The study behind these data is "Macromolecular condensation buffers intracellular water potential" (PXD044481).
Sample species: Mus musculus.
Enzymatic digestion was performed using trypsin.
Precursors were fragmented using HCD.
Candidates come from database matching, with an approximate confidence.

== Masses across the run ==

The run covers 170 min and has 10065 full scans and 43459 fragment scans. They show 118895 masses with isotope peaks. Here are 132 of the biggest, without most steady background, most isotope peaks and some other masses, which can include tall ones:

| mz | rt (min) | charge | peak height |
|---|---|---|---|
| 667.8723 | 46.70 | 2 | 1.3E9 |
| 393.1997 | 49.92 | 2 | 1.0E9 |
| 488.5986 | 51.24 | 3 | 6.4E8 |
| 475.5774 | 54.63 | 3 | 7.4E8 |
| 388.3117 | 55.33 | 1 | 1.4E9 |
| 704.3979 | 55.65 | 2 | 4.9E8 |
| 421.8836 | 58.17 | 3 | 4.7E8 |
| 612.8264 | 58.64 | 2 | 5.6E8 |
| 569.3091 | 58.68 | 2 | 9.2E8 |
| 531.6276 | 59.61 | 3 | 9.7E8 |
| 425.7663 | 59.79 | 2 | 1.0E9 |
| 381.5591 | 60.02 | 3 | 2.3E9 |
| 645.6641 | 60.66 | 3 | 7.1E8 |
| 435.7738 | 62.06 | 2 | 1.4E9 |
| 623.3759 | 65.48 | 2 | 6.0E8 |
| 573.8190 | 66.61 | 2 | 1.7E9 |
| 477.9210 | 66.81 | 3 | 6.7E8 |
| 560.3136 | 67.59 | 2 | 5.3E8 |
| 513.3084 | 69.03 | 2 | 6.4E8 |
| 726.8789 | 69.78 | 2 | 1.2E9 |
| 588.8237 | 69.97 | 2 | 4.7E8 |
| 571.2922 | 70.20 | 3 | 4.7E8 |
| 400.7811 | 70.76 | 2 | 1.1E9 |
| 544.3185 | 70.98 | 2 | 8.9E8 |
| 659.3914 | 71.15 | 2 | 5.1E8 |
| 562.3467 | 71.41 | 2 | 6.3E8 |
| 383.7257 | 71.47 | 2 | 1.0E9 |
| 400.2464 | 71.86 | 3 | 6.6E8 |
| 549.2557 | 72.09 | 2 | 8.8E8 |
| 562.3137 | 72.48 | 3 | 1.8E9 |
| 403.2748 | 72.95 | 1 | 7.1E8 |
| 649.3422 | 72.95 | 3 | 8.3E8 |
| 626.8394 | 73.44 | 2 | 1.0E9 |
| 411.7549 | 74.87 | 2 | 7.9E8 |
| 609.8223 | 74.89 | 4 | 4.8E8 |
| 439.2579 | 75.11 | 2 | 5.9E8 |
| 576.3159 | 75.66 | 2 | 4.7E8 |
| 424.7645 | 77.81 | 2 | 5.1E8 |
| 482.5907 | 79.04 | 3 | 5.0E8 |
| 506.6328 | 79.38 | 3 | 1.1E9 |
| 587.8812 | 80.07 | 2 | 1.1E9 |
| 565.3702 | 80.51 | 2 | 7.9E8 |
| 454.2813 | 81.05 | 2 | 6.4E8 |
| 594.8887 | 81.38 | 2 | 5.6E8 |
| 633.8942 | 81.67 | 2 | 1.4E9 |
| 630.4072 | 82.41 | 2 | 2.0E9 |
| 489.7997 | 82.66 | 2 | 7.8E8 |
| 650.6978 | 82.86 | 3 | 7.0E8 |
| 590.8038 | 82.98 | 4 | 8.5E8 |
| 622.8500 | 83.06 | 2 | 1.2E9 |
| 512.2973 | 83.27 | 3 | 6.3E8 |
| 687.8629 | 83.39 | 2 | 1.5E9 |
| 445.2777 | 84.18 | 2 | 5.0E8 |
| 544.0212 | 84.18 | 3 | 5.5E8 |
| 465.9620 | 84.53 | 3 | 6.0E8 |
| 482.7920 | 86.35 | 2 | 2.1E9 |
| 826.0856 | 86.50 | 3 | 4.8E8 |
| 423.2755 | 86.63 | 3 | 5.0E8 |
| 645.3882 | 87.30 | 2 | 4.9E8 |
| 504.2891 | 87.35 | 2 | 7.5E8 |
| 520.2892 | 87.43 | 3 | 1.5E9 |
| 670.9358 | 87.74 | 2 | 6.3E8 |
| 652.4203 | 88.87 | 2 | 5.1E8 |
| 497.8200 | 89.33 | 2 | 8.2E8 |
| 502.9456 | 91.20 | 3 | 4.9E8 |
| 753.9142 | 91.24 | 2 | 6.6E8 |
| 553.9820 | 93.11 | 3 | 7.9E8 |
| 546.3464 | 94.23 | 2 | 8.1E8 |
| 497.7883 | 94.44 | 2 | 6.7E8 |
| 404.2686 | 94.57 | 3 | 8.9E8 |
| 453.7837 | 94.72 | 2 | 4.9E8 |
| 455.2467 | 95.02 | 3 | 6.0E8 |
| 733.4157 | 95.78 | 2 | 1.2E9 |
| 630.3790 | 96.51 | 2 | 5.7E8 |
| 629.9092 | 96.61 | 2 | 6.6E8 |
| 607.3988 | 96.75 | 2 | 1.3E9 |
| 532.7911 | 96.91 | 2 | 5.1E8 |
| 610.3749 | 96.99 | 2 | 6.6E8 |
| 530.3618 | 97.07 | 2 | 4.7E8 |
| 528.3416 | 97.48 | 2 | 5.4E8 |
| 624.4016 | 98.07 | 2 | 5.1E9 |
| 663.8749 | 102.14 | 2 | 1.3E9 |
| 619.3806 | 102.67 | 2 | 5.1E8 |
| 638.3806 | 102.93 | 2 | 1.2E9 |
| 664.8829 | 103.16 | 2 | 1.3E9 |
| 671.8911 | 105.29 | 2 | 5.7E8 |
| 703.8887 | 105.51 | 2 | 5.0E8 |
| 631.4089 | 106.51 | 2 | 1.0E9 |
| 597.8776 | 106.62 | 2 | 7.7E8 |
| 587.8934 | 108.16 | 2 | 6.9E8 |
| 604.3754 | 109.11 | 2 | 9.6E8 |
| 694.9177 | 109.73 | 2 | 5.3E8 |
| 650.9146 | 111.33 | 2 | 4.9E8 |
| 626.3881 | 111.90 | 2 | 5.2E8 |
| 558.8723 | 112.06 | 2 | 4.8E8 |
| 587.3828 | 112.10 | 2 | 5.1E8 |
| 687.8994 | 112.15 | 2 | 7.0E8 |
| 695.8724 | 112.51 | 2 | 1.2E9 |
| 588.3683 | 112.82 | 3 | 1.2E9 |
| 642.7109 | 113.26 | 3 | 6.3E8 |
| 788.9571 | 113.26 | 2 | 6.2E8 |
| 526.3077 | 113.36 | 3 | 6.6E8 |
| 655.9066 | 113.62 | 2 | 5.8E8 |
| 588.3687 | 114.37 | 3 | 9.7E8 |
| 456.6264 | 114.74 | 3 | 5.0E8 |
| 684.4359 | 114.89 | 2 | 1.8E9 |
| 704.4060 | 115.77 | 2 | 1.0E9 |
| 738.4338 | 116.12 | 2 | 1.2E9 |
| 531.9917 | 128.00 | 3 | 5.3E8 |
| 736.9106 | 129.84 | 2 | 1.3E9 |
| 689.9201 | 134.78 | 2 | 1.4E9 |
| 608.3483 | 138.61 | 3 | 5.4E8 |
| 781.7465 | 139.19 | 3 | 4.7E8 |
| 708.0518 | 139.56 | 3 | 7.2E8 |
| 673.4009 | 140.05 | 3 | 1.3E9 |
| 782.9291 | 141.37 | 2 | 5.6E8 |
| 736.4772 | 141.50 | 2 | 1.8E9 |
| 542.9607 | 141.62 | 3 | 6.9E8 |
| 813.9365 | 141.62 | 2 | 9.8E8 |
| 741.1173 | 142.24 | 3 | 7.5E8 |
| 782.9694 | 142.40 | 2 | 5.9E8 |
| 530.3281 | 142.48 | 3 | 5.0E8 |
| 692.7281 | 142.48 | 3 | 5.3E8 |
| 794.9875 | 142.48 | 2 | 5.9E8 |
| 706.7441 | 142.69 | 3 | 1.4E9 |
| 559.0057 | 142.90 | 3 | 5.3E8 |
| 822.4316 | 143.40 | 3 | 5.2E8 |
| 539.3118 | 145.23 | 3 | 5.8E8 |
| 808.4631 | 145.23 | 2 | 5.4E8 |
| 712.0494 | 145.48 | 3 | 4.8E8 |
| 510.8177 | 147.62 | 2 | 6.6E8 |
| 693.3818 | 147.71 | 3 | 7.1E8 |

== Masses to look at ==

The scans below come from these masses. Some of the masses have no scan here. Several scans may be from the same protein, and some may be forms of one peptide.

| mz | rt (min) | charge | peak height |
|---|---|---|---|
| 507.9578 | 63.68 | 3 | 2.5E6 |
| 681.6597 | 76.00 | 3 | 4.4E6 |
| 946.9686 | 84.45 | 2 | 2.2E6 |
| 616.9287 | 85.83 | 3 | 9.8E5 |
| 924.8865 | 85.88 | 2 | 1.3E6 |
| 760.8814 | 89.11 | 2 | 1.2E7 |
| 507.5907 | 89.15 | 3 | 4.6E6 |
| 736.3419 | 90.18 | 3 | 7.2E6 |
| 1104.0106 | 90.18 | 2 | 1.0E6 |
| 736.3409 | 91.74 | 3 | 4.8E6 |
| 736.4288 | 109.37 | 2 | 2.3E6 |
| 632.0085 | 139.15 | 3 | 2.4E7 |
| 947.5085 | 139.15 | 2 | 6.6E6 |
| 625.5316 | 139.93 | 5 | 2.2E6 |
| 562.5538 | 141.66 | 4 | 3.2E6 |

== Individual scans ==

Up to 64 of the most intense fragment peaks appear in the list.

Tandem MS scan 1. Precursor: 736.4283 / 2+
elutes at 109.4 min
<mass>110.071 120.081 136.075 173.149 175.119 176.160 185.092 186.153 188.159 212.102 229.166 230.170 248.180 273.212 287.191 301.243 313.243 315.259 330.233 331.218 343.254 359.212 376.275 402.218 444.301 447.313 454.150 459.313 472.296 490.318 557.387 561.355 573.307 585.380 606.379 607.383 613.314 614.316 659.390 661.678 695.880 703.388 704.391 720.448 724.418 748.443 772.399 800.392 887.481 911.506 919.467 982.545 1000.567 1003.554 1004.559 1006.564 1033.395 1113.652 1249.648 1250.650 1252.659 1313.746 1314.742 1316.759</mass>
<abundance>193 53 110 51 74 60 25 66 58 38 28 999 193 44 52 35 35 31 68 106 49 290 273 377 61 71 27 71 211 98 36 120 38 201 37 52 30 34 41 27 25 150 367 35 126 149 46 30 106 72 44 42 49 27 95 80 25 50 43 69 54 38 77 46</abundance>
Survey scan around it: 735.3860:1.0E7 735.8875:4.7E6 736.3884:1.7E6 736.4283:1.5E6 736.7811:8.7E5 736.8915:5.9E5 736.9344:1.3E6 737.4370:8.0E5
Putative IDs: {"[TMT6plex]-ELLYYANK[TMT6plex]": 0.99}
From: Albumin (ALB, P02769, Bos taurus), a common contaminant
Matched peaks: 230.170 intact tag, 359.212 b(1), 376.275 y(1), 472.296 b(2), 585.380 b(3), 748.443 b(4), 724.418 y(4), 561.355 y(3), 136.075 Y immonium, 887.481 y(5), 331.218 a(1), 490.318 y(2), 911.506 b(5), 444.301 a(2), 1113.652 y(7), 1000.567 y(6), 982.545 b(6), 557.387 a(3), 720.448 a(4)

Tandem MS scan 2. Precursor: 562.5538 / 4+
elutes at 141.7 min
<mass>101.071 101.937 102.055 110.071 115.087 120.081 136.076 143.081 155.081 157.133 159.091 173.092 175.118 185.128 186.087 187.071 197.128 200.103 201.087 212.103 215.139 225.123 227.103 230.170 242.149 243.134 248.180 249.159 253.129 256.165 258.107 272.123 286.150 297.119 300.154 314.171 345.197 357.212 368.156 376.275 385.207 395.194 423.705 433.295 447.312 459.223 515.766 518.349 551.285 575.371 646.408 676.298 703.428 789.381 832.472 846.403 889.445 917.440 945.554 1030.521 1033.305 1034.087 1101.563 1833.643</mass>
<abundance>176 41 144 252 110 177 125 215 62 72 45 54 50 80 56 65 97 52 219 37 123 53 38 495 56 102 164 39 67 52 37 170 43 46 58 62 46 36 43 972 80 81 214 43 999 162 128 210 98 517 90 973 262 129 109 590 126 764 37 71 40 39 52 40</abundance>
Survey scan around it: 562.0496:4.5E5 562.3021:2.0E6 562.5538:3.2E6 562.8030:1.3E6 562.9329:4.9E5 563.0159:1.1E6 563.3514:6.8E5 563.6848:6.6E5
Putative IDs: {"[TMT6plex]-DDTDLGALAAEIEGAGAAK[TMT6plex] selected as M+1": 0.99}
From: Eukaryotic translation initiation factor 5B (Eif5b, Q05D44)
Matched peaks: 447.312 y(2), 676.298 b(4), 376.275 y(1), 917.440 b(7), 846.403 b(6), 575.371 y(4), 230.170 intact tag, 703.428 y(6), 201.087 internal-AE, 143.081 internal-AA, 518.349 y(3), 272.123 internal-AAE, 102.055 E immonium, 789.381 b(5), 889.445 a(7), 215.139 internal-EI-CO, 115.087 internal-AA-CO, 832.472 y(7), 243.134 internal-EI, 646.408 y(5), 185.128 internal-AL, 385.207 internal-LAAE, 157.133 internal-AL-CO, 1030.521 b(8), 187.071 internal-EG, 314.171 internal-AEI, 300.154 internal-IEG, 186.087 internal-GAG, 242.149 internal-LGA, 173.092 internal-AE-CO, 225.123 internal-EI-H2O, 256.165 internal-ALA, 200.103 internal-AGA, 1101.563 b(9), 345.197 b(1), 945.554 y(8), 258.107 internal-EGA

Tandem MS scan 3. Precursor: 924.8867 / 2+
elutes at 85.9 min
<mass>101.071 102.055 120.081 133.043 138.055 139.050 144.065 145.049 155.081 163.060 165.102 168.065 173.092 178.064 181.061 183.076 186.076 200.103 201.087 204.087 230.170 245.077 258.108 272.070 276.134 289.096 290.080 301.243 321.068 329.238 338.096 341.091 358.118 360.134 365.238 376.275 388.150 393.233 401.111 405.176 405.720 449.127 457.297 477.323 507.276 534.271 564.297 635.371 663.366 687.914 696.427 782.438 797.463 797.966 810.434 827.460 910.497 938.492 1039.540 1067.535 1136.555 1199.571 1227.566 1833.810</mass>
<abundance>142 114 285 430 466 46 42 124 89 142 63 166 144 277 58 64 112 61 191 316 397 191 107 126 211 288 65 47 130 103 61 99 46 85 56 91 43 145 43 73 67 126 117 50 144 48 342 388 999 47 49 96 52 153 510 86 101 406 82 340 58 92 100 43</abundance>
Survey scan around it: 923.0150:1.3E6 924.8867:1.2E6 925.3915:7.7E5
Putative IDs: {"[TMT6plex]-YNGVFQEC[Carbamidomethyl]C[Carbamidomethyl]QAED": 0.99}
From: Albumin (ALB, P02769, Bos taurus), a common contaminant
Matched peaks: 663.366 b(4), 810.434 b(5), 133.043 C(cam) immonium, 938.492 b(6), 230.170 intact tag, 635.371 a(4), 564.297 b(3), 1067.535 b(7), 120.081 F immonium, 245.077 y(2)-H2O, 393.233 b(1), 507.276 b(2), 101.071 Q immonium, 449.127 internal-C[Carbamidomethyl]C[Carbamidomethyl]Q, 102.055 E immonium, 910.497 a(6), 1227.566 b(8), 782.438 a(5), 1199.571 a(8), 360.134 internal-C[Carbamidomethyl]QA, 1039.540 a(7), 405.176 internal-FQE, 365.238 a(1)

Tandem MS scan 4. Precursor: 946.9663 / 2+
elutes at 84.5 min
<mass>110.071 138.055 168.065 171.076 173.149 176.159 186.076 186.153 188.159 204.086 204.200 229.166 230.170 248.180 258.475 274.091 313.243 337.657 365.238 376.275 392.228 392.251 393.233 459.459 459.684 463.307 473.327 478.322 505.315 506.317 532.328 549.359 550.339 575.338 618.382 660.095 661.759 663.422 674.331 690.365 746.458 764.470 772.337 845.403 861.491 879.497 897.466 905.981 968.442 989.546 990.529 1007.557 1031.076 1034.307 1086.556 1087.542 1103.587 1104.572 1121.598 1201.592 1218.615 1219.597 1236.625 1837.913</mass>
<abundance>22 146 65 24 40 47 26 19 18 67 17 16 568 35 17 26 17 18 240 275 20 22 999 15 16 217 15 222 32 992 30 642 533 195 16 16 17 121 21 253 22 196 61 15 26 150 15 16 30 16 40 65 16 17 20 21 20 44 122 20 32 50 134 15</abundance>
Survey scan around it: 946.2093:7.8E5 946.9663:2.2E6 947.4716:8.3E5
Putative IDs: {"[TMT6plex]-YIC[Trioxidation]DNQDTISSK[TMT6plex]": 0.90}
From: Albumin (ALB, P02769, Bos taurus), a common contaminant
Matched peaks: 393.233 b(1), 506.317 b(2), 230.170 intact tag, 550.339 y(3), 376.275 y(1), 365.238 a(1), 478.322 a(2), 463.307 y(2), 764.470 y(5), 879.497 y(6), 1236.625 y(9), 1121.598 y(8), 663.422 y(4), 1007.557 y(7), 772.337 b(4), 1219.597 y(9)-NH3, 1104.572 y(8)-NH3, 990.529 y(7)-NH3, 1218.615 y(9)-H2O, 532.328 y(3)-H2O, 861.491 y(6)-H2O, 746.458 y(5)-H2O, 1103.587 y(8)-H2O, 989.546 y(7)-H2O

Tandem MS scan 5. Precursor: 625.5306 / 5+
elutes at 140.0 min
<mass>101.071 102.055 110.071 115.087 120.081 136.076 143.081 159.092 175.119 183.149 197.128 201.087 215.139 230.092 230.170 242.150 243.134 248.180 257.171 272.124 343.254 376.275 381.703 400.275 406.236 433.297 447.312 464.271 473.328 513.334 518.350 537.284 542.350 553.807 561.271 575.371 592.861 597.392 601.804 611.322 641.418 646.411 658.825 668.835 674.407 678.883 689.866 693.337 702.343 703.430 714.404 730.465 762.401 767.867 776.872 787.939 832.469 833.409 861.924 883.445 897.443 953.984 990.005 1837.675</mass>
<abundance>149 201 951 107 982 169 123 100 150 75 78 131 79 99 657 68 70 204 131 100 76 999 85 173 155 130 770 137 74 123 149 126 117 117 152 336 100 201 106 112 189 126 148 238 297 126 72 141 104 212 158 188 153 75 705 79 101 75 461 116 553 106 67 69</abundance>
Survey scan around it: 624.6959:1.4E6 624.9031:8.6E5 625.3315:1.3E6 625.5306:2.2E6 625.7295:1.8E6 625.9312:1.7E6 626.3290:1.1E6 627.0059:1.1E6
Putative IDs: {"[TMT6plex]-SEDSTK[TMT6plex]DDTDLGALAAEIEGAGAAK[TMT6plex] selected as M+1": 0.99}
From: Eukaryotic translation initiation factor 5B (Eif5b, Q05D44)
Matched peaks: 376.275 y(1), 447.312 y(2), 776.872 b(10)^2+, 230.170 intact tag, 897.443 b(13)^2+, 861.924 b(12)^2+, 575.371 y(4), 668.835 b(8)^2+, 703.430 y(6), 102.055 E immonium, 561.271 b(3), 518.350 y(3), 201.087 internal-AE, 646.411 y(5), 143.081 internal-AA, 553.807 b(6)^2+, 611.322 b(7)^2+, 115.087 internal-AA-CO, 953.984 b(14)^2+, 832.469 y(7), 272.124 internal-AAE, 215.139 internal-EI-CO, 833.409 b(11)^2+, 767.867 b(10)-H2O^2+, 243.134 internal-EI, 242.150 internal-LGA

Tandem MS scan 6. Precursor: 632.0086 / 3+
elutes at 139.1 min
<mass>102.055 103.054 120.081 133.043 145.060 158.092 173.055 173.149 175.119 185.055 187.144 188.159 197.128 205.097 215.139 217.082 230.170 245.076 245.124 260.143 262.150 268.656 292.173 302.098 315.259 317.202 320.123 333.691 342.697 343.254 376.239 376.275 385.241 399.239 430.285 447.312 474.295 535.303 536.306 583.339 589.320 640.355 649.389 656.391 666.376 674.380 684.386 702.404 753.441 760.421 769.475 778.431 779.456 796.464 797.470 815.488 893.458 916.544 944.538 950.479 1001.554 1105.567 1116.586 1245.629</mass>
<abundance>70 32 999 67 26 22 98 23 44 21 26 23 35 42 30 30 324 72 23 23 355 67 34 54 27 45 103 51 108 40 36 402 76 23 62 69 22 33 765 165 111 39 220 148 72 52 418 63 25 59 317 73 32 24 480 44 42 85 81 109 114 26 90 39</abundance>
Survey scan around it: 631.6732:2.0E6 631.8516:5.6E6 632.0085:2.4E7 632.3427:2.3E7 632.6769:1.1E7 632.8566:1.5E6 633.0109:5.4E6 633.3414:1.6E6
Putative IDs: {"[TMT6plex]-SLH[Oxidation]TLFGDELC[Carbamidomethyl]K[TMT6plex]": 0.90}
From: Albumin (ALB, P02769, Bos taurus), a common contaminant
Matched peaks: 120.081 F immonium, 536.306 y(2), 797.470 b(5), 684.386 b(4), 376.275 y(1), 230.170 intact tag, 769.475 a(5), 649.389 y(3), 583.339 b(3), 656.391 a(4), 1001.554 b(7), 950.479 y(6), 342.697 b(4)^2+, 320.123 internal-FGD, 173.055 internal-GD, 1116.586 b(8), 916.544 a(6), 944.538 b(6), 778.431 y(4), 666.376 b(4)-H2O, 245.076 internal-DE, 102.055 E immonium, 133.043 C(cam) immonium, 268.656 y(2)^2+, 430.285 b(2), 760.421 y(4)-H2O, 302.098 internal-GDE, 333.691 b(4)-H2O^2+, 317.202 b(1), 893.458 y(5), 205.097 internal-FG, 1245.629 b(9), 197.128 internal-TL-H2O, 292.173 b(3)^2+, 779.456 b(5)-H2O, 215.139 internal-TL, 217.082 internal-DE-CO, 145.060 internal-GD-CO, 187.144 internal-TL-CO, 260.143 y(2)-NH3^2+, 399.239 b(5)^2+

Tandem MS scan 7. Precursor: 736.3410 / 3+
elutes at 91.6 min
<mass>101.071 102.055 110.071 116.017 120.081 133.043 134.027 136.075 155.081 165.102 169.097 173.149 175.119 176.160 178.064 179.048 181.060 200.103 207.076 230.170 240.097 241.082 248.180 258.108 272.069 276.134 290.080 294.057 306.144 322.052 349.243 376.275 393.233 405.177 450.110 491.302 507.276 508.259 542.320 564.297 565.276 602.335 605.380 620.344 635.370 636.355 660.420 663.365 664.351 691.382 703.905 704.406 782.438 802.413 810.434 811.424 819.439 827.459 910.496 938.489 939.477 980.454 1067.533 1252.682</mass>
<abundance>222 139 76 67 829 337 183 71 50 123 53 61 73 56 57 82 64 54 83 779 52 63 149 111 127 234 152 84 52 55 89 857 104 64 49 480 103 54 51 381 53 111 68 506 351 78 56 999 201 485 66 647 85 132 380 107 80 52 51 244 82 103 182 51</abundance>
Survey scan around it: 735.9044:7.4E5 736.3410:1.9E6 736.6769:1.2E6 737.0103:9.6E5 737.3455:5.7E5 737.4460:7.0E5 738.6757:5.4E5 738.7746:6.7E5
Compared with scan 3, the neutral mass is about 358.24 Da heavier. Recurring here: that scan's b(1), b(2), b(3), b(4), b(5), b(6) and b(7).
Putative IDs: {"[TMT6plex]-YNGVFQEC[Carbamidomethyl]C[Carbamidomethyl]Q[Deamidated]AEDK[TMT6plex]": 0.70, "[TMT6plex]-YNGVFQEC[Carbamidomethyl]C[Carbamidomethyl]QAEDK[TMT6plex] selected as M+1": 0.25}
Deamidation and a 13C precursor both add about 1 Da.
From: Albumin (ALB, P02769, Bos taurus), a common contaminant
Matched peaks, taking the likeliest candidate: 663.365 b(4), 376.275 y(1), 120.081 F immonium, 230.170 intact tag, 620.344 y(3), 691.382 y(4), 491.302 y(2), 564.297 b(3), 810.434 b(5), 635.370 a(4), 133.043 C(cam) immonium, 938.489 b(6), 276.134 internal-FQ, 101.071 Q immonium, 1067.533 b(7), 290.080 internal-EC[Carbamidomethyl], 102.055 E immonium, 802.413 y(5)-H2O, 272.069 internal-EC[Carbamidomethyl]-H2O, 602.335 y(3)-H2O, 258.108 internal-QE, 393.233 b(1), 980.454 y(6), 507.276 b(2), 782.438 a(5), 136.075 Y immonium, 405.177 internal-FQE, 240.097 internal-QE-H2O, 910.496 a(6), 450.110 internal-EC[Carbamidomethyl]C[Carbamidomethyl]

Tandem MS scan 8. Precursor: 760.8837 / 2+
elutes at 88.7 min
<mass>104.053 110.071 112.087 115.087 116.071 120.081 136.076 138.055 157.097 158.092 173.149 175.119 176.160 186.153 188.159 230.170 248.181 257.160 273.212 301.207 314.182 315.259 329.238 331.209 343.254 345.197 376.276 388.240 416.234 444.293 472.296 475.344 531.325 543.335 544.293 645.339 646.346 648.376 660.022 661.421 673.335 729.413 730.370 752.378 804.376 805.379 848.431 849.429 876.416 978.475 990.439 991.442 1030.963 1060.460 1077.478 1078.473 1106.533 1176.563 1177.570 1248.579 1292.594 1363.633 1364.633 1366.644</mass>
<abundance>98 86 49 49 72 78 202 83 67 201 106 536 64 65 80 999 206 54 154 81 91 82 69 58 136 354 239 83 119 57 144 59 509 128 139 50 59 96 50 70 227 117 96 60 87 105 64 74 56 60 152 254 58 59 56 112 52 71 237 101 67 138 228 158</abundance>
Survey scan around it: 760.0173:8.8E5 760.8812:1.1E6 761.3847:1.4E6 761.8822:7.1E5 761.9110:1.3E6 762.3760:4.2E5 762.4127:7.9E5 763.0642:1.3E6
Putative IDs: {"[TMT6plex]-DAQEMADSLGVR": 0.99}
From: Eukaryotic translation initiation factor 5B (Eif5b, Q05D44)
Matched peaks: 230.170 intact tag, 175.119 y(1), 531.325 y(5), 345.197 b(1), 673.335 b(4), 158.092 y(1)-NH3, 990.439 b(7), 544.293 b(3), 416.234 b(2), 104.053 M immonium, 314.182 y(3)-NH3, 804.376 b(5), 388.240 a(2), 1176.563 y(11), 848.431 y(8), 646.346 y(6), 331.209 y(3), 444.293 y(4), 1077.478 b(8), 257.160 y(2)-NH3, 645.339 a(4), 112.087 R-NH3 immonium

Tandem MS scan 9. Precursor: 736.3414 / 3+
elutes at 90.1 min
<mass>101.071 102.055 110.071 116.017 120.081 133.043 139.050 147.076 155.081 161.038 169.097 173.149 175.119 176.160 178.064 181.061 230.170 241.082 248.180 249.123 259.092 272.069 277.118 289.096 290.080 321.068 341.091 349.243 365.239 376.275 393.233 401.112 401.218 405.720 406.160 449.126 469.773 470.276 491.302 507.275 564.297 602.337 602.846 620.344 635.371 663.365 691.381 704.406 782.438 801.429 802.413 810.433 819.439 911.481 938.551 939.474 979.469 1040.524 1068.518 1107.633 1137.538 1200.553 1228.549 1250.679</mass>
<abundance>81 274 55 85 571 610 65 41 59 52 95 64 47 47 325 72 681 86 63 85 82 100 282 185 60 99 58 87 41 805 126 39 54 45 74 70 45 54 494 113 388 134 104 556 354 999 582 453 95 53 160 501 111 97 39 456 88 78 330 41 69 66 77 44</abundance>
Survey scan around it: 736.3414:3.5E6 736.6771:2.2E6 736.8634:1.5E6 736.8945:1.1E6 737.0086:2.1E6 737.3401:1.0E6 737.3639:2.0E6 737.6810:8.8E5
Against scan 3, this peptide measures about 358.24 Da heavier. Shared peaks include that scan's b(1), b(2), b(3), b(4) and b(5).
Putative IDs: {"[TMT6plex]-YNGVFQ[Deamidated]EC[Carbamidomethyl]C[Carbamidomethyl]QAEDK[TMT6plex]": 0.99}
From: Albumin (ALB, P02769, Bos taurus), a common contaminant
Matched peaks: 663.365 b(4), 376.275 y(1), 230.170 intact tag, 133.043 C(cam) immonium, 691.381 y(4), 120.081 F immonium, 620.344 y(3), 810.433 b(5), 491.302 y(2), 939.474 b(6), 564.297 b(3), 635.371 a(4), 1068.518 b(7), 277.118 internal-FQ[Deamidated], 102.055 E immonium, 289.096 internal-C[Carbamidomethyl]Q, 802.413 y(5)-NH3, 602.337 y(3)-H2O, 393.233 b(1), 507.275 b(2), 819.439 y(5), 272.069 internal-EC[Carbamidomethyl]-H2O, 321.068 internal-C[Carbamidomethyl]C[Carbamidomethyl], 911.481 a(6), 782.438 a(5), 979.469 y(6), 241.082 internal-Q[Deamidated]E-H2O, 249.123 internal-FQ[Deamidated]-CO, 259.092 internal-Q[Deamidated]E, 101.071 Q immonium, 1040.524 a(7), 1228.549 b(8), 406.160 internal-FQ[Deamidated]E, 449.126 internal-C[Carbamidomethyl]C[Carbamidomethyl]Q, 1200.553 a(8), 290.080 internal-EC[Carbamidomethyl], 401.218 y(5)-H2O^2+, 801.429 y(5)-H2O, 365.239 a(1)

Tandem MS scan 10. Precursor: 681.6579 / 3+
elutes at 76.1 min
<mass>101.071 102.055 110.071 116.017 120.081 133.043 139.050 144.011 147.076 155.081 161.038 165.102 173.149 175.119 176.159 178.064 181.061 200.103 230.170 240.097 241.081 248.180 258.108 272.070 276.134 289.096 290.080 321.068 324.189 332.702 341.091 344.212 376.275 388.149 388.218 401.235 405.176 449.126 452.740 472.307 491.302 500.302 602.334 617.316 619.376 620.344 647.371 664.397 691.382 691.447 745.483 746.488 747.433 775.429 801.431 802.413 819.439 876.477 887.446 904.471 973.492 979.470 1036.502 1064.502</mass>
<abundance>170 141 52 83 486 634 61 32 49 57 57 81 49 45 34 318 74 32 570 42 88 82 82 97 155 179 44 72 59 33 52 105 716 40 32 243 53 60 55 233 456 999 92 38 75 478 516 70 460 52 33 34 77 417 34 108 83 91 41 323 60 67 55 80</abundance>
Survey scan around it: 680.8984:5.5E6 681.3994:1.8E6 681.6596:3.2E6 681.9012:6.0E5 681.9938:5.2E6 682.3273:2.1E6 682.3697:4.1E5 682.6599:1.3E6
Against scan 9, this peptide measures about 164.05 Da lighter. Shared peaks include that scan's y(1), y(2), y(3), y(4), y(5) and y(6). Shifted by that mass: scan 9's b(6) to 775.429 (b(5) here), b(7) to 904.471 (b(6) here), b(8) to 1064.502 (b(7) here).
Putative IDs: {"[TMT6plex]-NGVFQEC[Carbamidomethyl]C[Carbamidomethyl]QAEDK[TMT6plex]": 0.99}
From: Albumin (ALB, P02769, Bos taurus), a common contaminant
Matched peaks: 500.302 b(3), 376.275 y(1), 133.043 C(cam) immonium, 230.170 intact tag, 647.371 b(4), 120.081 F immonium, 620.344 y(3), 691.382 y(4), 491.302 y(2), 775.429 b(5), 904.471 b(6), 401.235 b(2), 472.307 a(3), 289.096 internal-C[Carbamidomethyl]Q, 101.071 Q immonium, 276.134 internal-FQ, 102.055 E immonium, 802.413 y(5)-NH3, 344.212 b(1), 272.070 internal-EC[Carbamidomethyl]-H2O, 602.334 y(3)-H2O, 876.477 a(6), 819.439 y(5), 258.108 internal-QE, 1064.502 b(7), 747.433 a(5), 619.376 a(4), 321.068 internal-C[Carbamidomethyl]C[Carbamidomethyl], 979.470 y(6), 449.126 internal-C[Carbamidomethyl]C[Carbamidomethyl]Q, 1036.502 a(7), 405.176 internal-FQE, 290.080 internal-EC[Carbamidomethyl], 240.097 internal-QE-H2O, 887.446 b(6)-NH3, 801.431 y(5)-H2O, 200.103 internal-QA

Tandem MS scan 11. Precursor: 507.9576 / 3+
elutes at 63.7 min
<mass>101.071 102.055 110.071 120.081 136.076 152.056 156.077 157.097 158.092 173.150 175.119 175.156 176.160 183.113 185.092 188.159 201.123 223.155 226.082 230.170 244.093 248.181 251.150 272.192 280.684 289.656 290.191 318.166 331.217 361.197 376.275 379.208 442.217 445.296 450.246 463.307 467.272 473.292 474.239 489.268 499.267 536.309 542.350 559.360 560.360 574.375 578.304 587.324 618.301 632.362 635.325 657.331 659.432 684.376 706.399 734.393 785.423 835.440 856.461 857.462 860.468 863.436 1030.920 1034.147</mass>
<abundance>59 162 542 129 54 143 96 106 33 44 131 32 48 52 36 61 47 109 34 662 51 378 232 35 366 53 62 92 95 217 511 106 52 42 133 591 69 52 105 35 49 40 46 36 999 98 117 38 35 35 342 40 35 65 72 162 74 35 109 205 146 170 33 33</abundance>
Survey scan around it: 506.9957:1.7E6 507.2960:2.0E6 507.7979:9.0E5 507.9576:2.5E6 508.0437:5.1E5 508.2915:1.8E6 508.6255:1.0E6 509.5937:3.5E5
Putative IDs: {"HLQAQGVEVPSK[TMT6plex]": 0.99}
From: Eukaryotic translation initiation factor 5B (Eif5b, Q05D44)
Matched peaks: 560.360 y(3), 230.170 intact tag, 463.307 y(2), 110.071 H immonium, 376.275 y(1), 280.684 y(3)^2+, 635.325 b(6), 251.150 b(2), 361.197 b(3)-H2O, 863.436 b(8), 102.055 E immonium, 734.393 b(7), 450.246 b(4), 578.304 b(5), 223.155 a(2), 379.208 b(3), 157.097 internal-GV, 318.166 b(6)^2+, 706.399 a(7), 101.071 Q immonium, 289.656 b(5)^2+, 542.350 y(3)-H2O, 445.296 y(2)-H2O, 185.092 internal-PS, 835.440 a(8), 659.432 y(4), 618.301 b(6)-NH3

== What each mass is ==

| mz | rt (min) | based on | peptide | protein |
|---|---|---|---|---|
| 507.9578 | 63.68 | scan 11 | HLQAQGVEVPSK[TMT6plex] | Eif5b |
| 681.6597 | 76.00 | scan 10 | [TMT6plex]-NGVFQEC[Carbamidomethyl]C[Carbamidomethyl]QAEDK[TMT6plex] | ALB of Bos taurus, a contaminant |
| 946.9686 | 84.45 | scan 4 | [TMT6plex]-YIC[Trioxidation]DNQDTISSK[TMT6plex] | ALB of Bos taurus, a contaminant |
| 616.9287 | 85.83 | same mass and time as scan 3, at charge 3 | [TMT6plex]-YNGVFQEC[Carbamidomethyl]C[Carbamidomethyl]QAED | ALB of Bos taurus, a contaminant |
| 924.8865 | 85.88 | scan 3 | [TMT6plex]-YNGVFQEC[Carbamidomethyl]C[Carbamidomethyl]QAED | ALB of Bos taurus, a contaminant |
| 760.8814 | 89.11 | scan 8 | [TMT6plex]-DAQEMADSLGVR | Eif5b |
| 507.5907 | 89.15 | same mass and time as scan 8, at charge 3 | [TMT6plex]-DAQEMADSLGVR | Eif5b |
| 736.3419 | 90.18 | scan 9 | [TMT6plex]-YNGVFQ[Deamidated]EC[Carbamidomethyl]C[Carbamidomethyl]QAEDK[TMT6plex] | ALB of Bos taurus, a contaminant |
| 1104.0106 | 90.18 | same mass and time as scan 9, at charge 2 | [TMT6plex]-YNGVFQ[Deamidated]EC[Carbamidomethyl]C[Carbamidomethyl]QAEDK[TMT6plex] | ALB of Bos taurus, a contaminant |
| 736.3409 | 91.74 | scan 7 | [TMT6plex]-YNGVFQEC[Carbamidomethyl]C[Carbamidomethyl]Q[Deamidated]AEDK[TMT6plex] (uncertain) | ALB of Bos taurus, a contaminant |
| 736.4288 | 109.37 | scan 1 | [TMT6plex]-ELLYYANK[TMT6plex] | ALB of Bos taurus, a contaminant |
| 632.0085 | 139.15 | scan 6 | [TMT6plex]-SLH[Oxidation]TLFGDELC[Carbamidomethyl]K[TMT6plex] | ALB of Bos taurus, a contaminant |
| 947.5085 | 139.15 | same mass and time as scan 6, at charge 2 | [TMT6plex]-SLH[Oxidation]TLFGDELC[Carbamidomethyl]K[TMT6plex] | ALB of Bos taurus, a contaminant |
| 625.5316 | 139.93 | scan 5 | [TMT6plex]-SEDSTK[TMT6plex]DDTDLGALAAEIEGAGAAK[TMT6plex] selected as M+1 | Eif5b |
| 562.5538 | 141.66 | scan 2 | [TMT6plex]-DDTDLGALAAEIEGAGAAK[TMT6plex] selected as M+1 | Eif5b |

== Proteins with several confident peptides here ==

- Scans 1, 3, 4, 6, 7, 9 and 10: 6 peptides of Albumin (ALB, P02769, Bos taurus), a common contaminant. These scans cover residues 89-100, 176-197 and 286-297 of its 607 residues.
- Scans 2, 5, 8 and 11: 4 peptides of Eukaryotic translation initiation factor 5B (Eif5b, Q05D44). These scans cover residues 9-33, 424-435 and 1040-1051 of its 1216 residues.